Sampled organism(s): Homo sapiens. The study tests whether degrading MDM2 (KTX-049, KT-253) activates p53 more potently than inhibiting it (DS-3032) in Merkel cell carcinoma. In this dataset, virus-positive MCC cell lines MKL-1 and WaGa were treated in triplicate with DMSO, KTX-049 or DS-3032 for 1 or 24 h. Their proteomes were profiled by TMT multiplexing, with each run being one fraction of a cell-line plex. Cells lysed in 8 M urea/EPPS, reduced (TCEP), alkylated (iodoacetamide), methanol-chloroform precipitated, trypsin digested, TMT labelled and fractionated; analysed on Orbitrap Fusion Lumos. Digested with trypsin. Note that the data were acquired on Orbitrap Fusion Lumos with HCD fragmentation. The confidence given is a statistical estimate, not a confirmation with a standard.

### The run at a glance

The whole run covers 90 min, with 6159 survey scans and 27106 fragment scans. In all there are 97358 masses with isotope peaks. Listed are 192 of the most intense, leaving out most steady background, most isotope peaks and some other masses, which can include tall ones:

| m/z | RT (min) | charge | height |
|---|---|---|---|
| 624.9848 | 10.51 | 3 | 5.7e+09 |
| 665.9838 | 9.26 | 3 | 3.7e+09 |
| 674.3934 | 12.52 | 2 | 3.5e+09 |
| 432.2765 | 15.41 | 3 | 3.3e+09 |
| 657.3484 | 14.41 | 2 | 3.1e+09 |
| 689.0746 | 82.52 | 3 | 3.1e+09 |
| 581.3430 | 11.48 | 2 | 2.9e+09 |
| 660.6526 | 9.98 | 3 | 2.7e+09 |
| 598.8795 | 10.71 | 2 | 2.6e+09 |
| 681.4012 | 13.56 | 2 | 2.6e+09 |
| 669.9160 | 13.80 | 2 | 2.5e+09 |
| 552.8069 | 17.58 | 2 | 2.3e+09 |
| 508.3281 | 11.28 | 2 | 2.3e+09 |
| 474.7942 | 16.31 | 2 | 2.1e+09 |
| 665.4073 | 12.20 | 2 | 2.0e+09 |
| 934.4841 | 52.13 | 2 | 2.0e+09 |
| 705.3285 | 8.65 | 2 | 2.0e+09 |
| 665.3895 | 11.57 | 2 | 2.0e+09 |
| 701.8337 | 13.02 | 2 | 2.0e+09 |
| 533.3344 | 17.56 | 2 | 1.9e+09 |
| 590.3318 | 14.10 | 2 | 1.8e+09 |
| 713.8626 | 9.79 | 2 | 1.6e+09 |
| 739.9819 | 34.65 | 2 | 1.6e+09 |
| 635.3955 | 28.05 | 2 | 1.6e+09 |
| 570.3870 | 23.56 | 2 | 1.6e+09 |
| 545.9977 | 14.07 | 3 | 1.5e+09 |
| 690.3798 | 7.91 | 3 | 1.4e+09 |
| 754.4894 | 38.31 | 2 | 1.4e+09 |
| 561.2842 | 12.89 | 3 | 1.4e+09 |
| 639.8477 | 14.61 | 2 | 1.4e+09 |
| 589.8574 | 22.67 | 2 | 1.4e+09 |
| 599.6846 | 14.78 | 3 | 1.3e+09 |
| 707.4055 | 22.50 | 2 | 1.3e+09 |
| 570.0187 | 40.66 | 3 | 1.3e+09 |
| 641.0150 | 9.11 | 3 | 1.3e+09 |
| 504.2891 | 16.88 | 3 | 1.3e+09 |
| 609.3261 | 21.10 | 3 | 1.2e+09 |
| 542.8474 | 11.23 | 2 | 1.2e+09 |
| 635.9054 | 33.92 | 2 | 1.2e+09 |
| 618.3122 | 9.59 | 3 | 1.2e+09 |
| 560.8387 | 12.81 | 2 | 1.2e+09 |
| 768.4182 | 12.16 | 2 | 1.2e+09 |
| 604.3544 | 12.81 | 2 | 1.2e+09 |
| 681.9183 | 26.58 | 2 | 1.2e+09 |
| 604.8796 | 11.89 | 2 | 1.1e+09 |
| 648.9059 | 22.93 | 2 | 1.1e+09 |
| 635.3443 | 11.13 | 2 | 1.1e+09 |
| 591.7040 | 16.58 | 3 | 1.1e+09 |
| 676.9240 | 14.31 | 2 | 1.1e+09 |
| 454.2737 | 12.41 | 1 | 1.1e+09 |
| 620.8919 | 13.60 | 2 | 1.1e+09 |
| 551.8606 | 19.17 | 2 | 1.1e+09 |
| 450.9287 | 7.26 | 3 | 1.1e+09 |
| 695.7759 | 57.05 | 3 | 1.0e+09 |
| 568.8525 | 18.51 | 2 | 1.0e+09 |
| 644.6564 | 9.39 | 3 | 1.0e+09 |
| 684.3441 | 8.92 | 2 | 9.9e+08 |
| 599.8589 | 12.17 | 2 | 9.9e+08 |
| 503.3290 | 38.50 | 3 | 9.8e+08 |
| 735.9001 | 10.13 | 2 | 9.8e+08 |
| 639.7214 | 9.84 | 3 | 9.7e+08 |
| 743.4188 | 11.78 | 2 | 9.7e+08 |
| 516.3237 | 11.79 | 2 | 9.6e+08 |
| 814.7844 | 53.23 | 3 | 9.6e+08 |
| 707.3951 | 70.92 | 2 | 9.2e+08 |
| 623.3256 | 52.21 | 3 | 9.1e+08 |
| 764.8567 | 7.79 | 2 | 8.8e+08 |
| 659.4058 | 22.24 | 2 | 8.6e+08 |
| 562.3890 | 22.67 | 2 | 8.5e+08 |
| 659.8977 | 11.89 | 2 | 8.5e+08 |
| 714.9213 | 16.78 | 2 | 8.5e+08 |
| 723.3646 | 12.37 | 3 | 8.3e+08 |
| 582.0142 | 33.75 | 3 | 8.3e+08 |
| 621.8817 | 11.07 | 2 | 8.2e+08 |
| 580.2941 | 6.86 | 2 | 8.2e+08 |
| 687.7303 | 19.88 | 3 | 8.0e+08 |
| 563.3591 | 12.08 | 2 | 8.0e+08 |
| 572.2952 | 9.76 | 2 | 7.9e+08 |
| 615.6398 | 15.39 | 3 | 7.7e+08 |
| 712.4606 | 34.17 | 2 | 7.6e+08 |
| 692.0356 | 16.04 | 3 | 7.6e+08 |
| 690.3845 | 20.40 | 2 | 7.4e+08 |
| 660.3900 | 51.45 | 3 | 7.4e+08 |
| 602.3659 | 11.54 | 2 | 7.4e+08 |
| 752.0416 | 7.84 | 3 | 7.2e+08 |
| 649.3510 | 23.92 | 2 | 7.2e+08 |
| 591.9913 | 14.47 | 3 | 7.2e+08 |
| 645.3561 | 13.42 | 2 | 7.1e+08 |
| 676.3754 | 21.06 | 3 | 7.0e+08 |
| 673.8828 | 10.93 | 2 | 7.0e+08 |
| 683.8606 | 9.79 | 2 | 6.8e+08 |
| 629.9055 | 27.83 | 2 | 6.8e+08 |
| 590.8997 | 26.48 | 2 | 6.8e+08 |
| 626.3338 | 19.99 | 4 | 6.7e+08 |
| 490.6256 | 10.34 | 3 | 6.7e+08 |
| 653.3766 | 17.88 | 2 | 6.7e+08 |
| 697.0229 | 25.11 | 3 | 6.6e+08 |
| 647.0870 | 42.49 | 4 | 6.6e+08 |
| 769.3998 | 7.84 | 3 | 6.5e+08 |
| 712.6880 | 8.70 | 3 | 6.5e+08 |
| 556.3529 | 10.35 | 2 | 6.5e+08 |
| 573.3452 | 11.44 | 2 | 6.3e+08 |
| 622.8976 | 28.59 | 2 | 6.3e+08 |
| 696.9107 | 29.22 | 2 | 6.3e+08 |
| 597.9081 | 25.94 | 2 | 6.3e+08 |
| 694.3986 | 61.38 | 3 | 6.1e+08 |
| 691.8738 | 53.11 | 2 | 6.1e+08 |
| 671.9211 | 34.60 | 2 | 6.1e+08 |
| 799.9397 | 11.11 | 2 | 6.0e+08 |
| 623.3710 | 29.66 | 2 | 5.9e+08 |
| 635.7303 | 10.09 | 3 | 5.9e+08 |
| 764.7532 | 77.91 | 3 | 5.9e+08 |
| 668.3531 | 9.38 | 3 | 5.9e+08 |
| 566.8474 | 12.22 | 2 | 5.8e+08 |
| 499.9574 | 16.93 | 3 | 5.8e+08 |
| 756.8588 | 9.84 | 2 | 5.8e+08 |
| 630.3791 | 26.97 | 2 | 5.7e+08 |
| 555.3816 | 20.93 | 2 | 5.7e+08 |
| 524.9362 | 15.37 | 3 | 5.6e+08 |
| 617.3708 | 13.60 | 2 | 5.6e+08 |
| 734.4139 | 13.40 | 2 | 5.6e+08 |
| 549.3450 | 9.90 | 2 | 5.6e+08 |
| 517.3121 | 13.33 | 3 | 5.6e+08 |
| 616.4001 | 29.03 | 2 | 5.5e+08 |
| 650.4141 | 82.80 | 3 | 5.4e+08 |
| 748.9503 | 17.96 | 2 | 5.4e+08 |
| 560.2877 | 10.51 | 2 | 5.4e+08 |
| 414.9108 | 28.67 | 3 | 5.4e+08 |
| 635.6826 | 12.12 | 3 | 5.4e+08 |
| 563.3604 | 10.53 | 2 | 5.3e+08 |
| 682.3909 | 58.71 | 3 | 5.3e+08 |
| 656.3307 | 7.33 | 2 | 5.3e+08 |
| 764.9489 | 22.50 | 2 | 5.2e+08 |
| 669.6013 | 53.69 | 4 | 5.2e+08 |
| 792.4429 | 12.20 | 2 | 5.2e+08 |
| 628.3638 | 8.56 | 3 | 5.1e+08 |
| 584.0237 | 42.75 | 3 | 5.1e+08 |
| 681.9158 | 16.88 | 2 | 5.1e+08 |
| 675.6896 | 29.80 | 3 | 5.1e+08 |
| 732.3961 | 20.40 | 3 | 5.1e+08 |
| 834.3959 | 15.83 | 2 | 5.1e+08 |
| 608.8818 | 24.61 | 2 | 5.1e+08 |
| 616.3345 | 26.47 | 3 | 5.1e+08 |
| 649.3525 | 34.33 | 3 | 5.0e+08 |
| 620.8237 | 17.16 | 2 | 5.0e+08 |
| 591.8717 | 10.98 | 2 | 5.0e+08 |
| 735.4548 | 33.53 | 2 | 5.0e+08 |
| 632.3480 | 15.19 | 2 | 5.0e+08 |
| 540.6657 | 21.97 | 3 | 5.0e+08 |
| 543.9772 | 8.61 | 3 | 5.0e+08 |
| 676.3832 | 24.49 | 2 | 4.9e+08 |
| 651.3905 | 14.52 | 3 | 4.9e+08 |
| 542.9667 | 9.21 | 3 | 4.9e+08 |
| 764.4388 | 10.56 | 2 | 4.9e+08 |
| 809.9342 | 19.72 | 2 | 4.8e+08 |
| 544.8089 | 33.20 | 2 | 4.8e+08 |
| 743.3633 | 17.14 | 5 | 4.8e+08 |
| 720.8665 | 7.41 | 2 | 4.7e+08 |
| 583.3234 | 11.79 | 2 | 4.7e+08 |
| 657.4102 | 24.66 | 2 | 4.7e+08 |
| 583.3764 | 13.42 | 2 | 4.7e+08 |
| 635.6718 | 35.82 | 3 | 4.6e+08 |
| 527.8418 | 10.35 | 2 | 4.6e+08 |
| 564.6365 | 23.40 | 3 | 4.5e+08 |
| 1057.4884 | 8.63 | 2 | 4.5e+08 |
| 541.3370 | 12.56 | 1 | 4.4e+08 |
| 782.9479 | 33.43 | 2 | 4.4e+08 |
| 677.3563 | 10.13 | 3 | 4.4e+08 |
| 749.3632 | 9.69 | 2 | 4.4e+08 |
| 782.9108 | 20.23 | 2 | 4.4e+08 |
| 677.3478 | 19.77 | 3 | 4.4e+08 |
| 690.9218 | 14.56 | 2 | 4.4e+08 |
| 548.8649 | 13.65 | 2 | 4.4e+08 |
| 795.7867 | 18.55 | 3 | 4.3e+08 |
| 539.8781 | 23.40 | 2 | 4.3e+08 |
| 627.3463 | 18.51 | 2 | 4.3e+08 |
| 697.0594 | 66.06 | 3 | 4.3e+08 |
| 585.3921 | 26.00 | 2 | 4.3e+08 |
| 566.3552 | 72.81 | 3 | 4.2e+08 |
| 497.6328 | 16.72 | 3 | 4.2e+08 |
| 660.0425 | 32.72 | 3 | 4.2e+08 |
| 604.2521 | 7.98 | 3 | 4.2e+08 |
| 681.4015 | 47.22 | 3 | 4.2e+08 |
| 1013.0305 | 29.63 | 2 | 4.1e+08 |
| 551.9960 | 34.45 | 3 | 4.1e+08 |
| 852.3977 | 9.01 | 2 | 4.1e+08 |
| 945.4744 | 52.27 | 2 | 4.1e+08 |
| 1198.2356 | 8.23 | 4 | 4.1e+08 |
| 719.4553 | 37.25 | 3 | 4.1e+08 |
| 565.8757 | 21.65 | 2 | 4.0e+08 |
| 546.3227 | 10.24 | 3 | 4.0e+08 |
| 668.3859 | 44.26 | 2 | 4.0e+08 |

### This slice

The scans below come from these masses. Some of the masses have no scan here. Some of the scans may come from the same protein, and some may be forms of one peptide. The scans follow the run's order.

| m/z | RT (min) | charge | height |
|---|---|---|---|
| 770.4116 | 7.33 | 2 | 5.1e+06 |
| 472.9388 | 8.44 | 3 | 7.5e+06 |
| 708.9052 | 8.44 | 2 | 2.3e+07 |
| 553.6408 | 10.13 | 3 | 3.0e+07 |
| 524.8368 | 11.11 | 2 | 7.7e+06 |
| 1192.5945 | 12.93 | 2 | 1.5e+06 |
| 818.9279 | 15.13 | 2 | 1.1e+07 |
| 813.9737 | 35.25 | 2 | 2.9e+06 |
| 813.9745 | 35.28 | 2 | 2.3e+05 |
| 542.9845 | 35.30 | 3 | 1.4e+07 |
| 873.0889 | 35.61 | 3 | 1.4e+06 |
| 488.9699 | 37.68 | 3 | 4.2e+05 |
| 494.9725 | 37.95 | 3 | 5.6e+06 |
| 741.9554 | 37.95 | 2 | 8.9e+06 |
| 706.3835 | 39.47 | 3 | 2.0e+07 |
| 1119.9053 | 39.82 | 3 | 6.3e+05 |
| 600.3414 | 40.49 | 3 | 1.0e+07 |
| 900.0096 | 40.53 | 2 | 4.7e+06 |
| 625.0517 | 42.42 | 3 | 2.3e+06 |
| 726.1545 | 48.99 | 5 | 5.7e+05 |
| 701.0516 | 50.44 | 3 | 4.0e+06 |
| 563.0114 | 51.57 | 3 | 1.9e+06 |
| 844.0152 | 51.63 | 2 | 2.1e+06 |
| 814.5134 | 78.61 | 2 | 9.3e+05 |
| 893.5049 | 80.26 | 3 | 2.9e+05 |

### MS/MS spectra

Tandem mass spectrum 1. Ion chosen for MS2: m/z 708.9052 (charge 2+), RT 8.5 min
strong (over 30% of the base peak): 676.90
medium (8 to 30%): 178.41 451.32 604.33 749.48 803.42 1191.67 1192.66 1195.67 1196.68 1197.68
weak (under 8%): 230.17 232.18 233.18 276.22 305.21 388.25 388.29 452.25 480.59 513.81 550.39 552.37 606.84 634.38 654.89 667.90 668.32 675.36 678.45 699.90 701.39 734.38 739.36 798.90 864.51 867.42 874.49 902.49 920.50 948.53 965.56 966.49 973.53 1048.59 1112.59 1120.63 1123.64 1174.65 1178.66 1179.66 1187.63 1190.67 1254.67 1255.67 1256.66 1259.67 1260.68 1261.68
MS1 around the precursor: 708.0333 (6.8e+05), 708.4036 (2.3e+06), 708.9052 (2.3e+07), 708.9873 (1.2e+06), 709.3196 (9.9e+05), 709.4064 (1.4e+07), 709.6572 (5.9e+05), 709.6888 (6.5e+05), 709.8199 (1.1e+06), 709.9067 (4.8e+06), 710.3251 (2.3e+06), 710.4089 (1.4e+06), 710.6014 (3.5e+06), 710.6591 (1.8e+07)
Ion assignments: 451.32 y_1, 550.39 y_2, 678.45 y_3, 749.48 y_4, 864.51 y_5, 965.56 y_6, 452.25 b_1, 668.32 b_3, 739.36 b_4, 867.42 b_5, 966.49 b_6, 948.53 y_6-NH3, 604.33 b_3-CH4SO, 675.36 b_4-CH4SO, 803.42 b_5-CH4SO, 902.49 b_6-CH4SO, 676.90 precursor-CH4SO++, 699.90 precursor-H2O++, 305.21 tag ion
Assignment: [TMTpro]-M[Oxidation]TDAQVK[TMTpro], probability 99%
From: T-cell leukemia homeobox protein 3 (TLX3, O43711) (or a close relative)

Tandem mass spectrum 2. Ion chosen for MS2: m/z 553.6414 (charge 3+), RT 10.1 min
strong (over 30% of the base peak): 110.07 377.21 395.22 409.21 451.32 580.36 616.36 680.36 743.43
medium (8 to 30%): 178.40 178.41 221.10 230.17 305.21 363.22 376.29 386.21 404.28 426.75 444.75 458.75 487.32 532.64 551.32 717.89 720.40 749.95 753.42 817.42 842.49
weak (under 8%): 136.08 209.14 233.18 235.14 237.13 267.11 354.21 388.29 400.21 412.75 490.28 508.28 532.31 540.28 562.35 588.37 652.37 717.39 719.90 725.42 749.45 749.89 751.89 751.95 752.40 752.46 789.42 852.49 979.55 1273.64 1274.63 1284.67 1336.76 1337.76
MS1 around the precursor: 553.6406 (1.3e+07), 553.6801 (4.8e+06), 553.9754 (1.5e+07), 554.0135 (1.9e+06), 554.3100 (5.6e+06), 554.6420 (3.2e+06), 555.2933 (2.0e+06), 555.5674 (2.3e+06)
Ion assignments: 451.32 y_1, 580.36 y_2, 743.43 y_3, 842.49 y_4, 979.55 y_5, 490.28 y_5++, 404.28 b_1, 551.32 b_2, 680.36 b_3, 817.42 b_4, 409.21 b_4++, 458.75 b_5++, 540.28 b_6++, 562.35 y_2-H2O, 487.32 b_2-CH4SO, 616.36 b_3-CH4SO, 753.42 b_4-CH4SO, 400.21 b_4-H2O++, 852.49 b_5-CH4SO, 376.29 a_1, 652.37 a_3, 789.42 a_4, 532.31 precursor-CH4SO+++, 209.14 int. HV-CO, 237.13 int. HV, 267.11 int. EH, 110.07 Imm-H, 136.08 Imm-Y, 305.21 tag ion, 532.64 precursor-CH4SO+++ 13C
Assignment: [TMTpro]-VM[Oxidation]EHVYEK[TMTpro], probability 99%
From: WD repeat-containing protein 48 (WDR48, Q8TAF3)

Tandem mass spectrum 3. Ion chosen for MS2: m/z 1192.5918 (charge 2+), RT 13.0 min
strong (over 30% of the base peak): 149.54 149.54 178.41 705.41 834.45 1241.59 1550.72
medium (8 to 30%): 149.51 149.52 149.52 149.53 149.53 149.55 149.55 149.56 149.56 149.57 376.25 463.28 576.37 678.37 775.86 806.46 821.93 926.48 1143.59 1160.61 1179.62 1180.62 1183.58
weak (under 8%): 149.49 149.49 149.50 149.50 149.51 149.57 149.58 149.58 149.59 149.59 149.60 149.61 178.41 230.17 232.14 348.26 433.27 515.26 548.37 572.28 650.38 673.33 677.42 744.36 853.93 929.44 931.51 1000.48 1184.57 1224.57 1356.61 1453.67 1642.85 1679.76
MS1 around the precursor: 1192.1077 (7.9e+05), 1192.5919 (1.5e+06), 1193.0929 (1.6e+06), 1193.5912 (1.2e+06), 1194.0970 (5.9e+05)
Ion assignments: 232.14 y_2, 515.26 y_5, 572.28 y_6, 673.33 y_7, 744.36 y_8, 929.44 y_10, 1000.48 y_11, 1184.57 y_13, 1241.59 y_14, 1356.61 y_15, 1453.67 y_16, 1550.72 y_17, 775.86 y_17++, 1679.76 y_18, 376.25 b_1, 463.28 b_2, 576.37 b_3, 705.41 b_4, 834.45 b_5, 931.51 b_6, 1143.59 b_8, 1224.57 y_14-NH3, 348.26 a_1, 548.37 a_3, 677.42 a_4, 806.46 a_5, 1183.58 precursor-H2O++
Assignment: [TMTpro]-ASLEEPPDGPSAGQATGPGEGR, probability 99%
From: Phosphatidylserine synthase 2 (PTDSS2, Q9BVG9)

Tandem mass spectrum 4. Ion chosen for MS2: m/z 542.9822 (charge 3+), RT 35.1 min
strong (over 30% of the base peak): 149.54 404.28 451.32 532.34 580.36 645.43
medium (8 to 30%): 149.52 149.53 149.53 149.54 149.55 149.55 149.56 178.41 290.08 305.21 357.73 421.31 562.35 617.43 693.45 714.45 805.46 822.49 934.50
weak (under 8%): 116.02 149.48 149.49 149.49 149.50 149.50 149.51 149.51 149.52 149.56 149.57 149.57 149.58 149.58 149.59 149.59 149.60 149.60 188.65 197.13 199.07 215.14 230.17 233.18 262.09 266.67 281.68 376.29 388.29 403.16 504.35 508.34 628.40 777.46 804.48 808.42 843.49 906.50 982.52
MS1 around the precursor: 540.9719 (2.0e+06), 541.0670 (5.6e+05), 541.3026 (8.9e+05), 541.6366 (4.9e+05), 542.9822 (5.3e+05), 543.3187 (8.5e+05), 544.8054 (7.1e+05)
Ion assignments: 451.32 y_1, 580.36 y_2, 693.45 y_3, 822.49 y_4, 982.52 y_5, 404.28 b_1, 532.34 b_2, 645.43 b_3, 805.46 b_4, 934.50 b_5, 562.35 y_2-H2O, 281.68 y_2-H2O++, 804.48 y_4-H2O, 628.40 b_3-NH3, 376.29 a_1, 504.35 a_2, 617.43 a_3, 777.46 a_4, 906.50 a_5, 262.09 int. C[Carbamidomethyl]E-CO, 290.08 int. C[Carbamidomethyl]E, 403.16 int. IC[Carbamidomethyl]E, 305.21 tag ion
Assignment: [TMTpro]-VQIC[Carbamidomethyl]ELEK[TMTpro], probability 95%
From: T-cell leukemia homeobox protein 3 (TLX3, O43711)

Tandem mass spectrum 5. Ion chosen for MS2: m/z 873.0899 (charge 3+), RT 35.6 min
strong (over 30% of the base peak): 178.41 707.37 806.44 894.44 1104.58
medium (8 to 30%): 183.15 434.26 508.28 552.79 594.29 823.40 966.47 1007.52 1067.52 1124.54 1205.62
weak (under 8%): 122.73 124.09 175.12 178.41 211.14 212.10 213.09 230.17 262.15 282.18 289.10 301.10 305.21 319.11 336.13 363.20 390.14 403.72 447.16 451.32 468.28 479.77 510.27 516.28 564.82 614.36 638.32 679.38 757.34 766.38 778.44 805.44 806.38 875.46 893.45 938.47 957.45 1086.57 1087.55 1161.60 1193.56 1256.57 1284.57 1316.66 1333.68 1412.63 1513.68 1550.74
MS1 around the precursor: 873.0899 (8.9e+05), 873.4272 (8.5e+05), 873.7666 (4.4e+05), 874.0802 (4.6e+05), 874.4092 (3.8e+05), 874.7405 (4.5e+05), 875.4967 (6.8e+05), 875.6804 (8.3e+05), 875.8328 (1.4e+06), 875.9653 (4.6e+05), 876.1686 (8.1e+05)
Ion assignments: 175.12 y_1, 262.15 y_2, 363.20 y_3, 510.27 y_4, 638.32 y_5, 766.38 y_6, 823.40 y_7, 894.44 y_8, 1007.52 y_9, 1104.58 y_10, 552.79 y_10++, 1205.62 y_11, 1333.68 y_12, 1550.74 y_14, 434.26 b_1, 594.29 b_2, 707.37 b_3, 806.44 b_4, 966.47 b_5, 1067.52 b_6, 1124.54 b_7, 1284.57 b_8, 1412.63 b_9, 1513.68 b_10, 806.38 y_7-NH3, 1086.57 y_10-H2O, 1087.55 y_10-NH3, 1316.66 y_12-NH3, 679.38 a_3, 778.44 a_4, 938.47 a_5, 1256.57 a_8, 183.15 int. PL-CO, 211.14 int. PL, 282.18 int. PLA, 289.10 int. C[Carbamidomethyl]Q, 301.10 int. C[Carbamidomethyl]TG-H2O, 319.11 int. C[Carbamidomethyl]TG, 390.14 int. C[Carbamidomethyl]QT, 447.16 int. TGC[Carbamidomethyl]Q, 305.21 tag ion
Assignment: [TMTpro]-EC[Carbamidomethyl]LVC[Carbamidomethyl]TGC[Carbamidomethyl]QTPLAGQQFTSR, probability 99%
From: Four and a half LIM domains protein 3 (FHL3, Q13643)

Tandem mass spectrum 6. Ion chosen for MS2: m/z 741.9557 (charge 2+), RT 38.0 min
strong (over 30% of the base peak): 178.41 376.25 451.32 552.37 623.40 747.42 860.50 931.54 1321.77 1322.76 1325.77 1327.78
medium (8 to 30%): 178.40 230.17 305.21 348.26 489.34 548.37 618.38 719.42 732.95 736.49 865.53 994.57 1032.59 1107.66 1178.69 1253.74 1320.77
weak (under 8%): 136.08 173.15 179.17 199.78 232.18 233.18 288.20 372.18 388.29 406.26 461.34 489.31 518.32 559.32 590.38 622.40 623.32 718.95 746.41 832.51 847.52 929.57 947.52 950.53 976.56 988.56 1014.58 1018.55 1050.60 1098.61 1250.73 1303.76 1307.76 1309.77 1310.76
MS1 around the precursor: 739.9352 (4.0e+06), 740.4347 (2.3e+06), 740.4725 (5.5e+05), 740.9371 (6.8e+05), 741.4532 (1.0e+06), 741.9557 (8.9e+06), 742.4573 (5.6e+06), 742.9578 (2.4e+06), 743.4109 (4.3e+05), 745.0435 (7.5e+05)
Ion assignments: 451.32 y_1, 552.37 y_2, 623.40 y_3, 736.49 y_4, 865.53 y_5, 994.57 y_6, 1107.66 y_7, 376.25 b_1, 489.34 b_2, 618.38 b_3, 747.42 b_4, 860.50 b_5, 931.54 b_6, 1032.59 b_7, 847.52 y_5-H2O, 976.56 y_6-H2O, 1014.58 b_7-H2O, 348.26 a_1, 461.34 a_2, 590.38 a_3, 719.42 a_4, 832.51 a_5, 732.95 precursor-H2O++, 372.18 int. LEE, 305.21 tag ion
Assignment: [TMTpro]-ALEELATK[TMTpro], probability 99%
From: Tubulin polymerization-promoting protein family member 3 (TPPP3, Q9BW30)

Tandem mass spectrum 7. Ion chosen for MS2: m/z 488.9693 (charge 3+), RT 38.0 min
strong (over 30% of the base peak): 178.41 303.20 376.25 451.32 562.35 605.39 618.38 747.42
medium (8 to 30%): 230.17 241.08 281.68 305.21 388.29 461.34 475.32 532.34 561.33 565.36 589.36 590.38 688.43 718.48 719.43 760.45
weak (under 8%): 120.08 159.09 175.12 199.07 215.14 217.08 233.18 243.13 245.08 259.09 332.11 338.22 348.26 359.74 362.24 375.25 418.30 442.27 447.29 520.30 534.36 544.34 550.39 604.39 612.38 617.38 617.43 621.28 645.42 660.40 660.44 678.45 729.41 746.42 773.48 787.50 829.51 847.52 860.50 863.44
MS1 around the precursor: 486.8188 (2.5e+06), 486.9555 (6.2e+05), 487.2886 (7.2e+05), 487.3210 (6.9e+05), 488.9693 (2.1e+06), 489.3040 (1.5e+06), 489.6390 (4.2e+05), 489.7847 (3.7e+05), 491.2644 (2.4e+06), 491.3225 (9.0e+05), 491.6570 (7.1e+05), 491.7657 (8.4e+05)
Relative to scan 6, the neutral mass is about 18.01 Da lighter. The peaks in common include that scan's b_1, b_3, b_4, b_5 and y_1. Moved by the same mass: scan 6's y_2 to 534.36, y_3 to 605.39, y_4 to 718.48, y_5 to 847.52.
Ion assignments: 451.32 y_1, 534.36 y_2, 605.39 y_3, 303.20 y_3++, 718.48 y_4, 359.74 y_4++, 847.52 y_5, 376.25 b_1, 618.38 b_3, 747.42 b_4, 860.50 b_5, 829.51 y_5-H2O, 729.41 b_4-H2O, 348.26 a_1, 461.34 a_2, 590.38 a_3, 719.43 a_4, 215.14 int. LE-CO, 241.08 int. EE-H2O, 243.13 int. LE, 259.09 int. EE, 305.21 tag ion
Assignment: [TMTpro]-ALEELAT[Dehydrated]K[TMTpro], probability 90%
From: Tubulin polymerization-promoting protein family member 3 (TPPP3, Q9BW30)

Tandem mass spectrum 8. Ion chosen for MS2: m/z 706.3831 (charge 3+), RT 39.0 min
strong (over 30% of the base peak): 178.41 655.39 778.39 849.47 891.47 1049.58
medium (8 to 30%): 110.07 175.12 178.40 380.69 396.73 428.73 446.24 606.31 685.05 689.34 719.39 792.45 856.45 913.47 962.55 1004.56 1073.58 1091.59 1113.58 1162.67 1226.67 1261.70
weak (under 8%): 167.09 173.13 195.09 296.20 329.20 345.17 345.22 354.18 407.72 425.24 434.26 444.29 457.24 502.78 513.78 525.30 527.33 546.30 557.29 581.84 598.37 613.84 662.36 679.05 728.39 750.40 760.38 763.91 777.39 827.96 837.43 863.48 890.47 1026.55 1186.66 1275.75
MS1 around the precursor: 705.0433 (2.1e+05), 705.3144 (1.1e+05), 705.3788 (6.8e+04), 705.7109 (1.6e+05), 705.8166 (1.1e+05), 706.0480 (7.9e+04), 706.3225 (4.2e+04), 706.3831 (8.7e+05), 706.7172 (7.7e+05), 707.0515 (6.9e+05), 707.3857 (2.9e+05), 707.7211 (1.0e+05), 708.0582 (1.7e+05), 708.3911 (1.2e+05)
Ion assignments: 175.12 y_1, 345.22 y_3, 444.29 y_4, 662.36 y_6, 719.39 y_7, 856.45 y_8, 428.73 y_8++, 913.47 y_9, 457.24 y_9++, 1026.55 y_10, 513.78 y_10++, 1113.58 y_11, 557.29 y_11++, 1226.67 y_12, 613.84 y_12++, 434.26 b_1, 606.31 b_3, 778.39 b_5, 891.47 b_6, 1004.56 b_7, 1091.59 b_8, 1261.70 b_10, 728.39 b_12++, 763.91 b_13++, 837.43 b_14++, 527.33 y_5-CH4SO, 598.37 y_6-CH4SO, 655.39 y_7-CH4SO, 792.45 y_8-CH4SO, 396.73 y_8-CH4SO++, 849.47 y_9-CH4SO, 425.24 y_9-CH4SO++, 962.55 y_10-CH4SO, 1049.58 y_11-CH4SO, 525.30 y_11-CH4SO++, 1162.67 y_12-CH4SO, 581.84 y_12-CH4SO++, 1275.75 y_13-CH4SO, 689.34 b_4-H2O, 760.38 b_5-H2O, 1073.58 b_8-H2O, 1186.66 b_9-H2O, 750.40 a_5, 863.48 a_6, 685.05 precursor-CH4SO+++, 167.09 int. GH-CO, 195.09 int. GH, 110.07 Imm-H
Assignment: [TMTpro]-EGDTAILSLGHGAM[Oxidation]VAVR, probability 99%
From: tRNA (adenine(58)-N(1))-methyltransferase catalytic subunit TRMT61A (TRMT61A, Q96FX7)

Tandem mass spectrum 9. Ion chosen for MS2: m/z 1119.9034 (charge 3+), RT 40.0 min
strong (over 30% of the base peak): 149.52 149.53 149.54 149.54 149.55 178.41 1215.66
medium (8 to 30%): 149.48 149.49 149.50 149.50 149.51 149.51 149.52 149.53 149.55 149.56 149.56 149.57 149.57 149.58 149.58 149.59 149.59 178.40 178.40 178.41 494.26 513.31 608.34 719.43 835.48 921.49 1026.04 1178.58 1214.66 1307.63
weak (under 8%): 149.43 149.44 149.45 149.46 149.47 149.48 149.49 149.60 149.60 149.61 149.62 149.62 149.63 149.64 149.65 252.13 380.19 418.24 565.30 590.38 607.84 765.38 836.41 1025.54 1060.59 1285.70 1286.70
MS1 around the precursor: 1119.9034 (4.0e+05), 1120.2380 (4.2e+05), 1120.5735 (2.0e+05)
Ion assignments: 513.31 y_4, 835.48 y_7, 418.24 y_7++, 1060.59 y_9, 1214.66 y_11, 607.84 y_11++, 1285.70 y_12, 1025.54 y_20++, 590.38 b_3, 719.43 b_4, 921.49 b_6, 1178.58 b_8, 1307.63 b_9, 608.34 y_11++ 13C, 1026.04 y_20++ 13C, 1215.66 y_11 13C, 1286.70 y_12 13C
Assignment: [TMTpro]-SVVESDQEEPPGLEAAEAPGPQPPQPLQR as its M+1 isotope, probability 90%
From: Serine/threonine-protein kinase WNK2 (WNK2, Q9Y3S1)

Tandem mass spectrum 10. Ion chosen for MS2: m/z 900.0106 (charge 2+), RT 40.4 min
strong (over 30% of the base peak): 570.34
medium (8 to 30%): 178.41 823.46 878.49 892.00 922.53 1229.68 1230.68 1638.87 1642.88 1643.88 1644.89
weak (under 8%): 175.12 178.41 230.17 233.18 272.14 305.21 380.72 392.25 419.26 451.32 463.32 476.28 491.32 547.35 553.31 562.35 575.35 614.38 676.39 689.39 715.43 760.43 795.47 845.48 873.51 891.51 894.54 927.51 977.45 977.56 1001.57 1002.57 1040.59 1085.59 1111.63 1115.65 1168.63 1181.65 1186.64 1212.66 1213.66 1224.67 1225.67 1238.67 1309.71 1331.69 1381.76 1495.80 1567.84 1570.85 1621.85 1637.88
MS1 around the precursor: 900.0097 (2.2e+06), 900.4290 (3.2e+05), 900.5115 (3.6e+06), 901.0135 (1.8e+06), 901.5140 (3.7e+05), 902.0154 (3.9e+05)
Ion assignments: 175.12 y_1, 570.34 y_5, 1224.67 y_11, 419.26 b_1, 476.28 b_2, 575.35 b_3, 689.39 b_4, 760.43 b_5, 873.51 b_6, 1001.57 b_7, 1229.68 b_9, 272.14 y_2-NH3, 553.31 y_5-NH3, 1212.66 b_9-NH3, 1309.71 b_10-NH3, 547.35 a_3, 305.21 tag ion, 1002.57 b_7 13C, 1213.66 b_9-NH3 13C
Assignment: [TMTpro]-NGVNALQLDPALNR, probability 99%
From: WD repeat-containing protein 48 (WDR48, Q8TAF3)

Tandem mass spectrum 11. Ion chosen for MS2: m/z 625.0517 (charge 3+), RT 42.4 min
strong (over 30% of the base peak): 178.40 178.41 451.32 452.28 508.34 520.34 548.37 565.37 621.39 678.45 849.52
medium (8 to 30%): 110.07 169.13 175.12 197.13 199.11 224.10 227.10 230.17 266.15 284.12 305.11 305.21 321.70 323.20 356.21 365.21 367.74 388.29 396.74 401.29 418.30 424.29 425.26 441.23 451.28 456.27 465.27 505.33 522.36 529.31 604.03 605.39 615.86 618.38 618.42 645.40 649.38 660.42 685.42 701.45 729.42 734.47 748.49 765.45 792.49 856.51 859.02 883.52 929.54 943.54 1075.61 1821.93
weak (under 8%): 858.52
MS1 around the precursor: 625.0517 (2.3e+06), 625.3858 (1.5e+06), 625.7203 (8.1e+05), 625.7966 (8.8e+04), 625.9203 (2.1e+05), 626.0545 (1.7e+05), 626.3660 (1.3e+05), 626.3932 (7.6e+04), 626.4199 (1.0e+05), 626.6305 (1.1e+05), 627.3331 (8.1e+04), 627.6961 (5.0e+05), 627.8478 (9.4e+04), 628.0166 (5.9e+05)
Ion assignments: 451.32 y_1, 548.37 y_2, 748.49 y_4, 529.31 b_2, 321.70 b_3++, 729.42 b_4, 365.21 b_4++, 929.54 b_6, 465.27 b_6++, 356.21 b_4-H2O++, 456.27 b_6-H2O++, 110.07 Imm-H, 305.21 tag ion
Assignment: [TMTpro]-SHLSISPVSLPK[TMTpro], probability 99%
From: Rho GTPase-activating protein SYDE2 (SYDE2, Q5VT97)

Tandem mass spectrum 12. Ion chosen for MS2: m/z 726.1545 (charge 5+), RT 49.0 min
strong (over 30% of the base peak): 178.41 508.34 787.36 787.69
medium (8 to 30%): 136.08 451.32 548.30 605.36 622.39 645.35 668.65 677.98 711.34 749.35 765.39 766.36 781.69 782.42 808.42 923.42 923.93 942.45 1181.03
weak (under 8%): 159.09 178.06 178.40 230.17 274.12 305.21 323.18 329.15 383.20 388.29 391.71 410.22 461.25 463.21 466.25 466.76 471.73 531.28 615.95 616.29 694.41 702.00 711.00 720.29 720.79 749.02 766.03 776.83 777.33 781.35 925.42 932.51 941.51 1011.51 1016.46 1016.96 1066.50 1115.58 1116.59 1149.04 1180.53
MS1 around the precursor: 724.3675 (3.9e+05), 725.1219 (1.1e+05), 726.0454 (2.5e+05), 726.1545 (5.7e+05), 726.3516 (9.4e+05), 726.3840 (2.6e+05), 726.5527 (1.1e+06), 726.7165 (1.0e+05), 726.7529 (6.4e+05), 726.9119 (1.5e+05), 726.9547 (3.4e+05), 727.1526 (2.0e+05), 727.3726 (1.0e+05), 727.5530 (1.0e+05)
Ion assignments: 451.32 y_1, 508.34 y_2, 622.39 y_3, 782.42 y_4, 391.71 y_4++, 942.45 y_5, 471.73 y_5++, 548.30 b_2, 645.35 b_3, 808.42 b_4, 923.42 b_13++, 615.95 b_13+++, 1016.46 b_14++, 677.98 b_14+++, 711.00 b_15+++, 749.02 b_16+++, 1180.53 b_17++, 787.36 b_17+++, 605.36 y_3-NH3, 765.39 y_4-NH3, 383.20 y_4-NH3++, 925.42 y_5-NH3, 463.21 y_5-NH3++, 274.12 int. LC[Carbamidomethyl], 329.15 int. VND, 136.08 Imm-Y, 159.09 Imm-W, 305.21 tag ion, 616.29 b_13+++ 13C, 711.34 b_15+++ 13C, 749.35 b_16+++ 13C, 787.69 b_17+++ 13C, 923.93 b_13++ 13C, 1016.96 b_14++ 13C, 1181.03 b_17++ 13C
Assignment: [TMTpro]-QDPYIASM[Oxidation]EHHTDWVNDIVLC[Carbamidomethyl]C[Carbamidomethyl]NGK[TMTpro], probability 99%
From: WD repeat-containing protein 48 (WDR48, Q8TAF3)

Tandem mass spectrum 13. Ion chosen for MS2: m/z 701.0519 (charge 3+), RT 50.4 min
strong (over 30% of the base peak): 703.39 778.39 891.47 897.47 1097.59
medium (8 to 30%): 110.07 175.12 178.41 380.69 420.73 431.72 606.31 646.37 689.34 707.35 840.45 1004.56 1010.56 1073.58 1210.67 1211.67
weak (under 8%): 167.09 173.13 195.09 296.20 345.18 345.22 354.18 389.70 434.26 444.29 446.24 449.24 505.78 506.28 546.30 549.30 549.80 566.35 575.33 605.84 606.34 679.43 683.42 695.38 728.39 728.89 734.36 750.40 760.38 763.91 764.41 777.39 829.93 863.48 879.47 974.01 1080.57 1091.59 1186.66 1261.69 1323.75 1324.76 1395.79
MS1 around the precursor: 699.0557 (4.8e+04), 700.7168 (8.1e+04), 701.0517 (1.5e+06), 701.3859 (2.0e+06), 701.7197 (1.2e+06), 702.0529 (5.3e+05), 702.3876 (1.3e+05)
Relative to scan 8, this peptide measures about 15.99 Da lighter. The peaks in common include that scan's b_7, b_8, b_10, b_12++, b_13++, y_1, y_3 and y_4. Shifted by that mass, divided by the ion's charge: that scan's y_6 to 646.37, y_7 to 703.39, y_8 to 840.45, y_8++ to 420.73, y_9 to 897.47.
Ion assignments: 175.12 y_1, 345.22 y_3, 444.29 y_4, 575.33 y_5, 646.37 y_6, 703.39 y_7, 840.45 y_8, 420.73 y_8++, 897.47 y_9, 449.24 y_9++, 1010.56 y_10, 505.78 y_10++, 1097.59 y_11, 549.30 y_11++, 1210.67 y_12, 605.84 y_12++, 1323.75 y_13, 434.26 b_1, 606.31 b_3, 707.35 b_4, 778.39 b_5, 891.47 b_6, 1004.56 b_7, 1091.59 b_8, 1261.69 b_10, 728.39 b_12++, 763.91 b_13++, 689.34 b_4-H2O, 760.38 b_5-H2O, 1073.58 b_8-H2O, 1186.66 b_9-H2O, 750.40 a_5, 863.48 a_6, 695.38 precursor-NH3+++, 167.09 int. GH-CO, 195.09 int. GH, 110.07 Imm-H, 506.28 y_10++ 13C, 549.80 y_11++ 13C, 606.34 y_12++ 13C, 728.89 b_12++ 13C, 764.41 b_13++ 13C, 1211.67 y_12 13C, 1324.76 y_13 13C
Assignment: [TMTpro]-EGDTAILSLGHGAMVAVR, probability 99%
From: tRNA (adenine(58)-N(1))-methyltransferase catalytic subunit TRMT61A (TRMT61A, Q96FX7)

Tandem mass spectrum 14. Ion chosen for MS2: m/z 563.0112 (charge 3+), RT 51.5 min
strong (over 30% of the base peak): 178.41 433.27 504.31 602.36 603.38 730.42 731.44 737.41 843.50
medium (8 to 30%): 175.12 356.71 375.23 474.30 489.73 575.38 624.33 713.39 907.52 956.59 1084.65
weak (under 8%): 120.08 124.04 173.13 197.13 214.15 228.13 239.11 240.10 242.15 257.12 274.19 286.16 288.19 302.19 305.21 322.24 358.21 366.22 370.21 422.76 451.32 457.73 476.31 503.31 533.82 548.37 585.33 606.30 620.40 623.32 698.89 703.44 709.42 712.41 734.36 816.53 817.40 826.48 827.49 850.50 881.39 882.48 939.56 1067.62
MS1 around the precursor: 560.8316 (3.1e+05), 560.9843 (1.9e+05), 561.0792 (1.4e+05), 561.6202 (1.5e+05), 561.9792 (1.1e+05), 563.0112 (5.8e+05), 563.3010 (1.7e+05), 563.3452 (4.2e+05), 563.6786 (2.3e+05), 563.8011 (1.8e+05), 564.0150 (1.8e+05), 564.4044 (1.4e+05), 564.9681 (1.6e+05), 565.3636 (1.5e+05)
Ion assignments: 175.12 y_1, 274.19 y_2, 375.23 y_3, 474.30 y_4, 602.36 y_5, 730.42 y_6, 843.50 y_7, 956.59 y_8, 1084.65 y_9, 433.27 b_1, 504.31 b_2, 603.38 b_3, 731.44 b_4, 358.21 y_3-NH3, 585.33 y_5-NH3, 712.41 y_6-H2O, 713.39 y_6-NH3, 356.71 y_6-H2O++, 826.48 y_7-NH3, 939.56 y_8-NH3, 1067.62 y_9-NH3, 533.82 y_9-H2O++, 827.49 b_5-NH3, 476.31 a_2, 575.38 a_3, 703.44 a_4, 214.15 int. QI-CO, 228.13 int. VQ, 242.15 int. QI, 257.12 int. QQ, 370.21 int. LQQ, 305.21 tag ion
Assignment: [TMTpro]-QAVQILQQVTVR, probability 99%
From: Endophilin-A1 (SH3GL2, Q99962)

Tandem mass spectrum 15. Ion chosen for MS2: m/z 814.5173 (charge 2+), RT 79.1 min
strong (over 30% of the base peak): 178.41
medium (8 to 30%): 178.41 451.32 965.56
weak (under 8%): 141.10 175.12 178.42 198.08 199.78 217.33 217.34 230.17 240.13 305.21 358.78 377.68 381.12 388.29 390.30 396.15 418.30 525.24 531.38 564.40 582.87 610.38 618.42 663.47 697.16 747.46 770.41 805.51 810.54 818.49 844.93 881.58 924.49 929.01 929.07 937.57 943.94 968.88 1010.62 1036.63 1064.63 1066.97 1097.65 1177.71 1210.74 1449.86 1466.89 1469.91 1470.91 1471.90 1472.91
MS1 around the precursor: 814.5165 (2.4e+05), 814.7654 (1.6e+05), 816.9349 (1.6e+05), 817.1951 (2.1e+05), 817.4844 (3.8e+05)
Ion assignments: 451.32 y_1, 564.40 y_2, 663.47 y_3, 810.54 y_4, 881.58 y_5, 1010.62 y_6, 1097.65 y_7, 1210.74 y_8, 418.30 b_1, 531.38 b_2, 618.42 b_3, 747.46 b_4, 818.49 b_5, 965.56 b_6, 1064.63 b_7, 1177.71 b_8, 390.30 a_1, 937.57 a_6, 805.51 precursor-H2O++, 305.21 tag ion
Assignment: [TMTpro]-LLSEAFVIK[TMTpro], probability 99%
From: Tetratricopeptide repeat protein 7A (TTC7A, Q9ULT0)

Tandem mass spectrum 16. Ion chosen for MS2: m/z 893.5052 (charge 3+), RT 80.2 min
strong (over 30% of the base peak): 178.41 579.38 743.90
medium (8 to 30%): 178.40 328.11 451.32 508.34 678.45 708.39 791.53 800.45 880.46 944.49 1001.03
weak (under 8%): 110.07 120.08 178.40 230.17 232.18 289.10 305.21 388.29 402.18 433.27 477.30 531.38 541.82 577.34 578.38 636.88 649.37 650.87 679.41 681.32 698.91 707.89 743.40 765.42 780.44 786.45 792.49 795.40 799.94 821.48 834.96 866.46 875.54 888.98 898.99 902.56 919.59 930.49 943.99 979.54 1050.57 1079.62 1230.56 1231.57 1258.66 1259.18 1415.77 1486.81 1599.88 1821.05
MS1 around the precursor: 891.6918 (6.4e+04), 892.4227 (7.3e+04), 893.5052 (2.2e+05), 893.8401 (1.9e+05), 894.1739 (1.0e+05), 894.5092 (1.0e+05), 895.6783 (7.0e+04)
Ion assignments: 451.32 y_1, 508.34 y_2, 579.38 y_3, 678.45 y_4, 791.53 y_5, 919.59 y_6, 1079.62 y_7, 477.30 b_3++, 541.82 b_4++, 577.34 b_5++, 650.87 b_6++, 1415.77 b_7, 708.39 b_7++, 1486.81 b_8, 743.90 b_8++, 1599.88 b_9, 800.45 b_9++, 880.46 b_10++, 944.49 b_11++, 1001.03 b_12++, 1050.57 b_13++, 902.56 y_6-NH3, 289.10 int. C[Carbamidomethyl]Q, 402.18 int. IC[Carbamidomethyl]Q, 120.08 Imm-F, 305.21 tag ion
Assignment: [TMTpro]-SK[TMTpro]EEAFDAIC[Carbamidomethyl]QLVAGK[TMTpro], probability 99%
From: Tubulin polymerization-promoting protein family member 3 (TPPP3, Q9BW30)

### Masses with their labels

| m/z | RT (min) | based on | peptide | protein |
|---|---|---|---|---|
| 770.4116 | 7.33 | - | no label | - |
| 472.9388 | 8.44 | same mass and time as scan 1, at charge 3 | [TMTpro]-M[Oxidation]TDAQVK[TMTpro] | TLX3 (or a close relative) |
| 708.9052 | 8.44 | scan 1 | [TMTpro]-M[Oxidation]TDAQVK[TMTpro] | TLX3 (or a close relative) |
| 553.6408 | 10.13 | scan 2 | [TMTpro]-VM[Oxidation]EHVYEK[TMTpro] | WDR48 |
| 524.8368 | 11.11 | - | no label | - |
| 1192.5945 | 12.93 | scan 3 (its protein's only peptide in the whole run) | [TMTpro]-ASLEEPPDGPSAGQATGPGEGR | PTDSS2 (rests on one peptide) |
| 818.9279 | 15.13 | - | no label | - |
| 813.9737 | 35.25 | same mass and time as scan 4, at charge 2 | [TMTpro]-VQIC[Carbamidomethyl]ELEK[TMTpro] | TLX3 |
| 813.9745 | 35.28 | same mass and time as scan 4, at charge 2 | [TMTpro]-VQIC[Carbamidomethyl]ELEK[TMTpro] | TLX3 |
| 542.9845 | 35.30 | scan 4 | [TMTpro]-VQIC[Carbamidomethyl]ELEK[TMTpro] | TLX3 |
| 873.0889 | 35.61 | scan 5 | [TMTpro]-EC[Carbamidomethyl]LVC[Carbamidomethyl]TGC[Carbamidomethyl]QTPLAGQQFTSR | FHL3 |
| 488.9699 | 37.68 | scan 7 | [TMTpro]-ALEELAT[Dehydrated]K[TMTpro] | TPPP3 |
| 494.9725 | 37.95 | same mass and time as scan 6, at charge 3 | [TMTpro]-ALEELATK[TMTpro] | TPPP3 |
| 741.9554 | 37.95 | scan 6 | [TMTpro]-ALEELATK[TMTpro] | TPPP3 |
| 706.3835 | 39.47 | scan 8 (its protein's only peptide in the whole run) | [TMTpro]-EGDTAILSLGHGAM[Oxidation]VAVR | TRMT61A (rests on one peptide) |
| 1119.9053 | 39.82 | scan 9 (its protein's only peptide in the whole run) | [TMTpro]-SVVESDQEEPPGLEAAEAPGPQPPQPLQR as its M+1 isotope | WNK2 (rests on one peptide) |
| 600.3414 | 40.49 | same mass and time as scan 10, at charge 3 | [TMTpro]-NGVNALQLDPALNR | WDR48 |
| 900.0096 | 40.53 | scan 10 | [TMTpro]-NGVNALQLDPALNR | WDR48 |
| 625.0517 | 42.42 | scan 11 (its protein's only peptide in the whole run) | [TMTpro]-SHLSISPVSLPK[TMTpro] | SYDE2 (rests on one peptide) |
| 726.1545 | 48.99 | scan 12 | [TMTpro]-QDPYIASM[Oxidation]EHHTDWVNDIVLC[Carbamidomethyl]C[Carbamidomethyl]NGK[TMTpro] | WDR48 |
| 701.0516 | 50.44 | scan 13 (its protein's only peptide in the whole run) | [TMTpro]-EGDTAILSLGHGAMVAVR | TRMT61A (rests on one peptide) |
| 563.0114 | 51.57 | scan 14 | [TMTpro]-QAVQILQQVTVR | SH3GL2 |
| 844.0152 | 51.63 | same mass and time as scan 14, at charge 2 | [TMTpro]-QAVQILQQVTVR | SH3GL2 |
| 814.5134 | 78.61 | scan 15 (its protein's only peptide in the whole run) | [TMTpro]-LLSEAFVIK[TMTpro] | TTC7A (rests on one peptide) |
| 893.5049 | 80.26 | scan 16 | [TMTpro]-SK[TMTpro]EEAFDAIC[Carbamidomethyl]QLVAGK[TMTpro] | TPPP3 |

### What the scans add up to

- Scans 1 and 4: 2 peptides of T-cell leukemia homeobox protein 3 (TLX3, O43711). These scans cover residues 176-183 and 205-211 of its 291 residues. 1 of the peptides could also come from a close relative.
- Scans 2, 10 and 12: 3 peptides of WD repeat-containing protein 48 (WDR48, Q8TAF3). These scans cover residues 31-44, 64-88 and 596-603 of its 677 residues.
- Scans 6, 7 and 16: 2 peptides of Tubulin polymerization-promoting protein family member 3 (TPPP3, Q9BW30). These scans cover residues 78-85 and 91-106 of its 176 residues.